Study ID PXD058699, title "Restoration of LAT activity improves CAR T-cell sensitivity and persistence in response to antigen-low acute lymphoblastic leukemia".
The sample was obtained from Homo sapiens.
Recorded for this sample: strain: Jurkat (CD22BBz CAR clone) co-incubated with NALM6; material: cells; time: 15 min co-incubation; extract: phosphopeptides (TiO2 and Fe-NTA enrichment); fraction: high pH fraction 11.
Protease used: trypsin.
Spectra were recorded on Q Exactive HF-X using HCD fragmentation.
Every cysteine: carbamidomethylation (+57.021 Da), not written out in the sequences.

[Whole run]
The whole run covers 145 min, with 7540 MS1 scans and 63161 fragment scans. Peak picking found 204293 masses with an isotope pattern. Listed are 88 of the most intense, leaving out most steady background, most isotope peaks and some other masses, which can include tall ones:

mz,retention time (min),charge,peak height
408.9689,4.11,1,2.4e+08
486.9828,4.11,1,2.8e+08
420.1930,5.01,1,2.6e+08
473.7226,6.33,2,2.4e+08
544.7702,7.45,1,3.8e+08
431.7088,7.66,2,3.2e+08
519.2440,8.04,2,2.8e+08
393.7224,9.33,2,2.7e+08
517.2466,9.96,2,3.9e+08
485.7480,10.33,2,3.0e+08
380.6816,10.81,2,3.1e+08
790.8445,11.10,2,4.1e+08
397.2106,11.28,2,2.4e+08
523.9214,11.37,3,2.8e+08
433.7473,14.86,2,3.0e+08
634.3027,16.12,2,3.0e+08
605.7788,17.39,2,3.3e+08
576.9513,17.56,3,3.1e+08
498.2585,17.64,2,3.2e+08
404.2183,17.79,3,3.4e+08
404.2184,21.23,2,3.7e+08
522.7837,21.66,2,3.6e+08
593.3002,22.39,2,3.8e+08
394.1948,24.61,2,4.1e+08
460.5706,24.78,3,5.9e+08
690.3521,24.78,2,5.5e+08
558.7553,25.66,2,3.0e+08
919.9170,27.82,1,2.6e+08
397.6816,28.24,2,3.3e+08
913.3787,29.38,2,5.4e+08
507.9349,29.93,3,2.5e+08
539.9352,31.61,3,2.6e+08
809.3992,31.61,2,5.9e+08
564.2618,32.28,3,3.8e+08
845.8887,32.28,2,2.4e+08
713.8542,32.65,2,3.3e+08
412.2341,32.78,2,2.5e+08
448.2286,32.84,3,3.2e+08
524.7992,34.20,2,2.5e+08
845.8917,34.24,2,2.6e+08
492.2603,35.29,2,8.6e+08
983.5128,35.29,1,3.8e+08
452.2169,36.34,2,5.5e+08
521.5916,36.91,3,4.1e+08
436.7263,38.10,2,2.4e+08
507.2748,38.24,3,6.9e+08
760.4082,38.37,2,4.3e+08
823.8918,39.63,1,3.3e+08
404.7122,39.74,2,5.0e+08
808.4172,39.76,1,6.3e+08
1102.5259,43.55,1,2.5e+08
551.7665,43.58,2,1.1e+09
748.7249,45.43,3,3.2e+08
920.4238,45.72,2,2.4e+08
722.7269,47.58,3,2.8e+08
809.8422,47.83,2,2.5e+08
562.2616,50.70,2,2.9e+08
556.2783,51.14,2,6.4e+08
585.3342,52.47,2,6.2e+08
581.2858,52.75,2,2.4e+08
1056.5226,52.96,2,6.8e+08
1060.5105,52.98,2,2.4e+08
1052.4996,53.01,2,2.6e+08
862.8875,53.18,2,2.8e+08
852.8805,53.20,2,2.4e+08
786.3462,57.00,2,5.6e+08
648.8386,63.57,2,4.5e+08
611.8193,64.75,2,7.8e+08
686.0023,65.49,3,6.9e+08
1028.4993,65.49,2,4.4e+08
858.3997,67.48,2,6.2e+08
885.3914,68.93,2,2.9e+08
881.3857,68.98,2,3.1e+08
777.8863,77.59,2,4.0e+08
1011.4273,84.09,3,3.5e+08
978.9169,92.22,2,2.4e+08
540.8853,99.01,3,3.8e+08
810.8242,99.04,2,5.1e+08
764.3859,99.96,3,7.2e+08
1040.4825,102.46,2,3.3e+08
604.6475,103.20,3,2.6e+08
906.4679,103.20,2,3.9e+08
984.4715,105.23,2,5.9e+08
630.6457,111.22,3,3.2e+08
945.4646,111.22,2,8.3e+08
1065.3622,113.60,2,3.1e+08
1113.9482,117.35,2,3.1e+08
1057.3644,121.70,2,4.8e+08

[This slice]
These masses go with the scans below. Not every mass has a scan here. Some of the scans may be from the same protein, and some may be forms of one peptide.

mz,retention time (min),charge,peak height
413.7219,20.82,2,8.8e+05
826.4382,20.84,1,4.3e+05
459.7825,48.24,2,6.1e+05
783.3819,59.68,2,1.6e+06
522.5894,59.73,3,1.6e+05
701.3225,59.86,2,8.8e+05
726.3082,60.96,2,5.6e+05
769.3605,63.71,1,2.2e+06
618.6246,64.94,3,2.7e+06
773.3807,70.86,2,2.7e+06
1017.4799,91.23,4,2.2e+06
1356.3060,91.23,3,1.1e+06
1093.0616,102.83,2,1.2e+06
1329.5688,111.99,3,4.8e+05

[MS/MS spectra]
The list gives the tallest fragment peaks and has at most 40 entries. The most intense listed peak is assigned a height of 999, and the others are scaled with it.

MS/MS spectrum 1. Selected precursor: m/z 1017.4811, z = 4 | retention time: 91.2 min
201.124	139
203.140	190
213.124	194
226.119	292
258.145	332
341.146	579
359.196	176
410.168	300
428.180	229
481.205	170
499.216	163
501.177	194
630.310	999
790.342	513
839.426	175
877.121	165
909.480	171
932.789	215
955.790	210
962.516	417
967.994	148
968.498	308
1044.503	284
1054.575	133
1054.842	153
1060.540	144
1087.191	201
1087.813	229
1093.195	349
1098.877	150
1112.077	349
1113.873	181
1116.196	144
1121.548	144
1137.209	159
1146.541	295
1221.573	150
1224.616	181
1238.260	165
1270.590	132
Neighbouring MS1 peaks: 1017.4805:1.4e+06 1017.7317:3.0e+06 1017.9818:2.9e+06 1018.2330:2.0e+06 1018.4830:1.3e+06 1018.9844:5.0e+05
Best hit: SAVTTDATR(+6.02)PDAASQGLLR(+6.02)PSDSHSLSS(+79.97)FTQCPQDSAL
P(correct): 20%
Could also be: SAVTTDATR(+6.02)PDAASQGLLR(+6.02)PSDSHSLS(+79.97)SFTQCPQDSAL (confidence 20%); SAVTTDATR(+6.02)PDAASQGLLR(+6.02)PSDSHS(+79.97)LSSFTQCPQDSAL (confidence 20%); SAVTTDATR(+6.02)PDAASQGLLR(+6.02)PSDS(+79.97)HSLSSFTQCPQDSAL (confidence 15%); other (confidence 25%)
From: Lysophosphatidic acid receptor 5 (LPAR5, Q9H1C0), if the peptide is right
Peaks accounted for (best match):
* 203.140 = y2
* 630.310 = y6
* 790.342 = y7
* 1270.590 = y35+++
* 258.145 = b3
* 359.196 = b4
* 909.480 = b9
* 1121.548 = b11
* 962.516 = b19++
* 1054.575 = b21++
* 1112.077 = b22++
* 1093.195 = b31+++
* 1146.541 = b32+++
* 1221.573 = b34+++
* 201.124 = int(VT)
* 226.119 = int(PQ)
* 341.146 = int(PQD)
* 428.180 = int(PQDS)
* 499.216 = int(PQDSA)
* 501.177 = int(CPQD)

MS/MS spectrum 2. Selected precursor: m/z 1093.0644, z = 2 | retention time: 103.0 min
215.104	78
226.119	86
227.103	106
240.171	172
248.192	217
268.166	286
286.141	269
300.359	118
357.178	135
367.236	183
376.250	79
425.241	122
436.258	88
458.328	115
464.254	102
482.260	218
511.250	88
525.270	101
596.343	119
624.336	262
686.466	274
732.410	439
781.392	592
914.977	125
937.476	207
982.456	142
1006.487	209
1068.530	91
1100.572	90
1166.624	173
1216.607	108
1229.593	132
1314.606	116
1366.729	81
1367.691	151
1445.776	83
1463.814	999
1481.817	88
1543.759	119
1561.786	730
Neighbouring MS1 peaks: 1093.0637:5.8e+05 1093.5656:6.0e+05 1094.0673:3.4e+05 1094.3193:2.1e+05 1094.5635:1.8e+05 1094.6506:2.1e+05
Best hit: VDAAPGIPPAVESIQDS(+79.97)PLPK(+4.03)
P(correct): 95%
From: Tubulin-specific chaperone C (TBCC, Q15814)
Peaks accounted for:
* 248.192 = y2
* 458.328 = y4
* 1068.530 = y9
* 1367.691 = y12
* 1561.786 = y14
* 781.392 = y14++
* 914.977 = y17++
* 215.104 = b2
* 286.141 = b3
* 357.178 = b4
* 511.250 = b6
* 624.336 = b7
* 1445.776 = b15
* 1463.814 = y14-H3PO4
* 732.410 = y14-H3PO4++
* 1543.759 = b16-NH3
* 596.343 = a7
* 226.119 = int(APG)
* 268.166 = int(PGI)

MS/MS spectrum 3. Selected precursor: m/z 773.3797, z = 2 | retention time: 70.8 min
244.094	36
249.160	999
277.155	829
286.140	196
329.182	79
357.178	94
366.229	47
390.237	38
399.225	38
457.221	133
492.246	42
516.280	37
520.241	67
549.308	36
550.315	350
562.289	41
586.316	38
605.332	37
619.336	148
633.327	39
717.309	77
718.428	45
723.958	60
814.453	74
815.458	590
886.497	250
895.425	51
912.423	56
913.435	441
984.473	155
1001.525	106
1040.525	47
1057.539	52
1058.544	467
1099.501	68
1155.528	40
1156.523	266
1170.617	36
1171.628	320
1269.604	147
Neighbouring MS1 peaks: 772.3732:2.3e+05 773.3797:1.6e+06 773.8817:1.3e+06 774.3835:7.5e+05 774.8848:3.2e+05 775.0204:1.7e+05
Best hit: YLLGDAPVS(+79.97)PSSQK(+4.03)
P(correct): 99%
From: Telomeric repeat-binding factor 2-interacting protein 1 (TERF2IP, Q9NYB0)
Peaks accounted for:
* 366.229 = y3
* 550.315 = y5
* 717.309 = y6
* 913.435 = y8
* 457.221 = y8++
* 984.473 = y9
* 1099.501 = y10
* 1156.523 = y11
* 1269.604 = y12
* 277.155 = b2
* 390.237 = b3
* 562.289 = b5
* 633.327 = b6
* 619.336 = y6-H3PO4
* 815.458 = y8-H3PO4
* 895.425 = y8-H2O
* 886.497 = y9-H3PO4
* 1001.525 = y10-H3PO4
* 1058.544 = y11-H3PO4
* 1171.628 = y12-H3PO4
* 586.316 = y12-H3PO4++
* 249.160 = a2
* 605.332 = a6
* 244.094 = int(GDA)
* 286.140 = int(LGD)
* 357.178 = int(LGDA)
* 399.225 = int(LLGD)

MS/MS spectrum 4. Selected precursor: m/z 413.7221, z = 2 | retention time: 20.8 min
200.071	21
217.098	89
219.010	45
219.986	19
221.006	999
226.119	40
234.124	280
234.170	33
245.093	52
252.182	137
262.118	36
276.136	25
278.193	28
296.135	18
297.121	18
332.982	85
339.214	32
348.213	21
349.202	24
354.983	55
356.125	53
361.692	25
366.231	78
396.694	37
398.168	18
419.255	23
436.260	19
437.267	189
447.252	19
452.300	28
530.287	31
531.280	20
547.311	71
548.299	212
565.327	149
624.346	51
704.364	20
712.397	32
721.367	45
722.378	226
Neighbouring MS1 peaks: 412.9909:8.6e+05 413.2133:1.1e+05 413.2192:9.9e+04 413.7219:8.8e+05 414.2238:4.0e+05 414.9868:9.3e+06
Best hit: NFQANTK(+4.03)
P(correct): 99%
From: DnaJ homolog subfamily C member 8 (DNAJC8, O75937)
Peaks accounted for:
* 252.182 = y2
* 366.231 = y3
* 437.267 = y4
* 565.327 = y5
* 712.397 = y6
* 262.118 = b2
* 348.213 = y3-H2O
* 349.202 = y3-NH3
* 419.255 = y4-H2O
* 547.311 = y5-H2O
* 548.299 = y5-NH3
* 245.093 = b2-NH3
* 234.124 = a2

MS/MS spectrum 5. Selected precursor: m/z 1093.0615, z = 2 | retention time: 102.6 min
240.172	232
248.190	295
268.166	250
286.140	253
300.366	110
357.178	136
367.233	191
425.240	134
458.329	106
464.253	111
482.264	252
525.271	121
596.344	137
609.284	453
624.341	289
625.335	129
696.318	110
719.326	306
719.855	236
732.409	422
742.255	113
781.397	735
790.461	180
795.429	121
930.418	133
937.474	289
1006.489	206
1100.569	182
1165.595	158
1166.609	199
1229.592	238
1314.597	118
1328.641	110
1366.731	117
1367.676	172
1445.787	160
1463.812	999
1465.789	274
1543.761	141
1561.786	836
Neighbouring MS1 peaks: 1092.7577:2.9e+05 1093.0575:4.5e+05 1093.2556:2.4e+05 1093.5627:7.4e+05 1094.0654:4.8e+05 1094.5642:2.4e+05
The same precursor as scan 2 and at about the same time. The peaks in common include scan 2's b4, b7, b15, y2, y4, y12, y14 and y14++.
Best hit: VDAAPGIPPAVESIQDS(+79.97)PLPK(+4.03)
P(correct): 85%
Could also be: other (confidence 15%)
From: Tubulin-specific chaperone C (TBCC, Q15814)
Peaks accounted for:
* 248.190 = y2
* 458.329 = y4
* 625.335 = y5
* 1367.676 = y12
* 1561.786 = y14
* 781.397 = y14++
* 286.140 = b3
* 357.178 = b4
* 624.341 = b7
* 1445.787 = b15
* 1463.812 = y14-H3PO4
* 732.409 = y14-H3PO4++
* 1543.761 = b16-NH3
* 596.344 = a7
* 268.166 = int(PGI)

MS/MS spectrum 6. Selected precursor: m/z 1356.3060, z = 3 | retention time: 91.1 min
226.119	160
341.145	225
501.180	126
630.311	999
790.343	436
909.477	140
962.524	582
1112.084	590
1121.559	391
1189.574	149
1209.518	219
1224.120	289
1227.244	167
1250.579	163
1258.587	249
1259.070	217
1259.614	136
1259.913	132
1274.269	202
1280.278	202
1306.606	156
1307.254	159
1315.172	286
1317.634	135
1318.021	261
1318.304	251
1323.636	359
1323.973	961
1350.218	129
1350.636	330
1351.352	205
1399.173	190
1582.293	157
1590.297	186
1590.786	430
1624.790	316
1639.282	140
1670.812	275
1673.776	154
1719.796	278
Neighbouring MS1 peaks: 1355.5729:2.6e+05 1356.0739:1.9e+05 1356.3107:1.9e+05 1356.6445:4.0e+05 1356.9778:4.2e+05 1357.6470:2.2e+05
Best hit: SAVTTDATR(+6.02)PDAASQGLLR(+6.02)PSDSHS(+79.97)LSSFTQCPQDSAL
P(correct): 20%
Could also be: SAVTTDATR(+6.02)PDAASQGLLR(+6.02)PSDSHSLSS(+79.97)FTQCPQDSAL (confidence 10%); SAVTTDATR(+6.02)PDAASQGLLR(+6.02)PSDS(+79.97)HSLSSFTQCPQDSAL (confidence 10%); SAVTTDATR(+6.02)PDAASQGLLR(+6.02)PSDSHSLS(+79.97)SFTQCPQDSAL (confidence 10%); other (confidence 50%)
From: Lysophosphatidic acid receptor 5 (LPAR5, Q9H1C0), if the peptide is right
Peaks accounted for (best match):
* 630.311 = y6
* 790.343 = y7
* 909.477 = b9
* 1121.559 = b11
* 962.524 = b19++
* 1112.084 = b22++
* 1224.120 = b24++
* 1639.282 = b31++
* 1315.172 = b26-H3PO4++
* 1399.173 = b27-NH3++
* 1590.297 = b31-H3PO4++
* 1323.636 = precursor-H3PO4+++
* 226.119 = int(PQ)
* 341.145 = int(PQD)
* 501.180 = int(CPQD)
* 1323.973 = precursor-H3PO4+++ M+1
* 1590.786 = b31-H3PO4++ M+1

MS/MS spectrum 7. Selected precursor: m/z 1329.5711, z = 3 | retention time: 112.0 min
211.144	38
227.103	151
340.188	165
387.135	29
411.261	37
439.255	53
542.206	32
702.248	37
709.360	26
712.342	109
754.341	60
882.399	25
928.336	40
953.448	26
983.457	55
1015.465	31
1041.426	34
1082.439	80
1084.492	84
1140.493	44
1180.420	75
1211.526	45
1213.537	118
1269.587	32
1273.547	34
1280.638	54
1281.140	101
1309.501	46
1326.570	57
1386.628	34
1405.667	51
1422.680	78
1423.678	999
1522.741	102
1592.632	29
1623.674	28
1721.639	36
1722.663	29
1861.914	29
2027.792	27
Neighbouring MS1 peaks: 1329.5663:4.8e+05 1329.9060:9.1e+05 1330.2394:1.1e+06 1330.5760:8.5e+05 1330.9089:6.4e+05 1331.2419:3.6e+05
Best hit: MLPAVGS(+79.97)ADEEEDPAEEDCPELVPIETTQSEEEEK(+4.03)
P(correct): 90%
From: Zinc-regulated GTPase metalloprotein activator 1A (ZNG1A, Q9BRT8)
Peaks accounted for:
* 754.341 = y6
* 882.399 = y7
* 983.457 = y8
* 1084.492 = y9
* 1213.537 = y10
* 1423.678 = y12
* 712.342 = y12++
* 1522.741 = y13
* 1861.914 = y16
* 1309.501 = b12
* 1592.632 = b15
* 1721.639 = b16
* 1405.667 = y12-H2O
* 709.360 = b8-H3PO4
* 953.448 = b10-H3PO4
* 1211.526 = b12-H3PO4
* 1326.570 = b13-H3PO4
* 1623.674 = b16-H3PO4
* 2027.792 = b19-H3PO4
* 211.144 = int(LP)
* 227.103 = int(PE)
* 340.188 = int(PEL)
* 387.135 = int(CPE)
* 439.255 = int(PELV)
* 542.206 = int(PAEED)

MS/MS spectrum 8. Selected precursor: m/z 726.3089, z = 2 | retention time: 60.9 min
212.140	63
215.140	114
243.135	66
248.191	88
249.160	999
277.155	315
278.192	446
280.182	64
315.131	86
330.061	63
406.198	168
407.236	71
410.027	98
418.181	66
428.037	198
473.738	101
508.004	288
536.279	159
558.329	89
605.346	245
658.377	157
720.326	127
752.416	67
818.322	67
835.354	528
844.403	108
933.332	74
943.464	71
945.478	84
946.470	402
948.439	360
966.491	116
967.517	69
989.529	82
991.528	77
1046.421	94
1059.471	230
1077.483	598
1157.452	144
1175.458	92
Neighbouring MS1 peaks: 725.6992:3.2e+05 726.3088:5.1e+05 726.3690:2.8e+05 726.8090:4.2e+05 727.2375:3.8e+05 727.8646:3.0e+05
Best hit: YIEIDS(+79.97)DEEPR(+6.02)
P(correct): 99%
From: Protein SDA1 homolog (SDAD1, Q9NVU7)
Peaks accounted for:
* 278.192 = y2
* 407.236 = y3
* 536.279 = y4
* 933.332 = y7
* 1046.421 = y8
* 1175.458 = y9
* 277.155 = b2
* 406.198 = b3
* 720.326 = y6-H3PO4
* 835.354 = y7-H3PO4
* 418.181 = y7-H3PO4++
* 948.439 = y8-H3PO4
* 1077.483 = y9-H3PO4
* 1157.452 = y9-H2O
* 249.160 = a2
* 215.140 = int(IE-CO)
* 243.135 = int(IE)

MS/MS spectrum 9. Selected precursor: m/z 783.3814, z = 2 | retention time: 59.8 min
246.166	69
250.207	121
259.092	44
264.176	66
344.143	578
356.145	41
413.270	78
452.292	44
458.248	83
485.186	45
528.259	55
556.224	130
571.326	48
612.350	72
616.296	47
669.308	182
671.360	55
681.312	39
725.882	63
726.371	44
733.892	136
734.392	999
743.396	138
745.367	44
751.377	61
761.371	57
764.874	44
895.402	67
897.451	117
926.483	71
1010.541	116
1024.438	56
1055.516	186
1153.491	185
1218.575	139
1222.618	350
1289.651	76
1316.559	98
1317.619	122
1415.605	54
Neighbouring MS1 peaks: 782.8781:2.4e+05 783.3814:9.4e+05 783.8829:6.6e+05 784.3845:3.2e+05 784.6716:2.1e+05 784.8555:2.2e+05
Best hit: R(+6.02)T(+79.97)PDLPEEEYVK(+4.03)
P(correct): 99%
From: Telomeric repeat-binding factor 2-interacting protein 1 (TERF2IP, Q9NYB0)
Peaks accounted for:
* 250.207 = y2
* 413.270 = y3
* 671.360 = y5
* 897.451 = y7
* 1010.541 = y8
* 1222.618 = y10
* 344.143 = b2
* 556.224 = b4
* 669.308 = b5
* 895.402 = b7
* 1024.438 = b8
* 1153.491 = b9
* 1316.559 = b10
* 246.166 = b2-H3PO4
* 458.248 = b4-H3PO4
* 571.326 = b5-H3PO4
* 1055.516 = b9-H3PO4
* 528.259 = b9-H3PO4++
* 1218.575 = b10-H3PO4
* 734.392 = precursor-H3PO4++
* 259.092 = int(EE)
* 356.145 = int(PEE)
* 485.186 = int(PEEE)
* 681.312 = int(PDLPEE)

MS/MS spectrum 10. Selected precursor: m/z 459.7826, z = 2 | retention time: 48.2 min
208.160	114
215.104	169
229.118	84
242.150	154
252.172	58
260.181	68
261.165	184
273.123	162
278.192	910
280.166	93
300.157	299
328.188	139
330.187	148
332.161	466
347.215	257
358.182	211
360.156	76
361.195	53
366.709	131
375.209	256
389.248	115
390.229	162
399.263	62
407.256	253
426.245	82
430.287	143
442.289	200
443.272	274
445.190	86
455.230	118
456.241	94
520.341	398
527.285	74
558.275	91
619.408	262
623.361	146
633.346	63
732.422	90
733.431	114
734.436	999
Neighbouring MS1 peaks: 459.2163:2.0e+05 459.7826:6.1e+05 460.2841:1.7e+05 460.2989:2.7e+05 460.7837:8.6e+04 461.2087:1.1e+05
Best hit: ALDVIQAGK(+4.03)
P(correct): 99%
From: DnaJ homolog subfamily C member 8 (DNAJC8, O75937)
Peaks accounted for:
* 208.160 = y2
* 407.256 = y4
* 520.341 = y5
* 619.408 = y6
* 734.436 = y7
* 300.157 = b3
* 389.248 = y4-H2O
* 390.229 = y4-NH3
* 328.188 = int(LDV)

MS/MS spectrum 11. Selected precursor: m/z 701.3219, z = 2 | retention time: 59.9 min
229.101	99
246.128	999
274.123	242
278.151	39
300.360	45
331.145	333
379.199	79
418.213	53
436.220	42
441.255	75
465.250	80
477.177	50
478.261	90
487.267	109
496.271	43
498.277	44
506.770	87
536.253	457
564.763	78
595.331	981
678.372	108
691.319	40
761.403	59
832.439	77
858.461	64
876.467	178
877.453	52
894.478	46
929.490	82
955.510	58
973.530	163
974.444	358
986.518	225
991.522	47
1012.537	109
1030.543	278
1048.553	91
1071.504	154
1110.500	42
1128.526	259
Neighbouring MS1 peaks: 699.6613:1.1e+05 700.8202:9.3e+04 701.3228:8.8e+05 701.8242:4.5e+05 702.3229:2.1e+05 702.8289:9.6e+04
Best hit: CLGPPTT(+79.97)PGPYR(+6.02)
P(correct): 95%
From: DNA-3-methyladenine glycosylase (MPG, P29372)
Peaks accounted for:
* 441.255 = y3
* 498.277 = y4
* 595.331 = y5
* 974.444 = y8
* 1071.504 = y9
* 536.253 = y9++
* 1128.526 = y10
* 564.763 = y10++
* 274.123 = b2
* 331.145 = b3
* 678.372 = y6-H3PO4
* 876.467 = y8-H3PO4
* 973.530 = y9-H3PO4
* 487.267 = y9-H3PO4++
* 1030.543 = y10-H3PO4
* 1110.500 = y10-H2O
* 246.128 = a2
* 477.177 = int(PPTT(+79.97))

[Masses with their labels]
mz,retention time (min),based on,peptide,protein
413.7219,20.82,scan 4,NFQANTK(+4.03),DNAJC8
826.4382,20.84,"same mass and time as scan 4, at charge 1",NFQANTK(+4.03),DNAJC8
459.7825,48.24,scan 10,ALDVIQAGK(+4.03),DNAJC8
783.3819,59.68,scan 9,R(+6.02)T(+79.97)PDLPEEEYVK(+4.03),TERF2IP
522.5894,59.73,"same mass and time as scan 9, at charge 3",R(+6.02)T(+79.97)PDLPEEEYVK(+4.03),TERF2IP
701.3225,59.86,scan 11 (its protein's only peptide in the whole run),CLGPPTT(+79.97)PGPYR(+6.02),MPG (rests on one peptide)
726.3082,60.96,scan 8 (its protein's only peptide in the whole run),YIEIDS(+79.97)DEEPR(+6.02),SDAD1 (rests on one peptide)
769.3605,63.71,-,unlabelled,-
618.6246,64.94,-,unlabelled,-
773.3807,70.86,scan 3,YLLGDAPVS(+79.97)PSSQK(+4.03),TERF2IP
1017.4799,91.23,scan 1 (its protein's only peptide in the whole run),SAVTTDATR(+6.02)PDAASQGLLR(+6.02)PSDSHSLSS(+79.97)FTQCPQDSAL (only a guess),"LPAR5, if the peptide is right (rests on one peptide)"
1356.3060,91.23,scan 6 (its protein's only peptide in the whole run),SAVTTDATR(+6.02)PDAASQGLLR(+6.02)PSDSHS(+79.97)LSSFTQCPQDSAL (only a guess),"LPAR5, if the peptide is right (rests on one peptide)"
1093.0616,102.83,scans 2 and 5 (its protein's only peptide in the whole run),VDAAPGIPPAVESIQDS(+79.97)PLPK(+4.03),TBCC (rests on one peptide)
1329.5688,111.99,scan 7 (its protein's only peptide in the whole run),MLPAVGS(+79.97)ADEEEDPAEEDCPELVPIETTQSEEEEK(+4.03),ZNG1A (rests on one peptide)

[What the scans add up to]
- Scans 3 and 9: 2 peptides of Telomeric repeat-binding factor 2-interacting protein 1 (TERF2IP, Q9NYB0). These scans cover residues 195-208 and 229-240 of its 399 residues.
- Scans 4 and 10: 2 peptides of DnaJ homolog subfamily C member 8 (DNAJC8, O75937). These scans cover residues 119-127 and 225-231 of its 253 residues.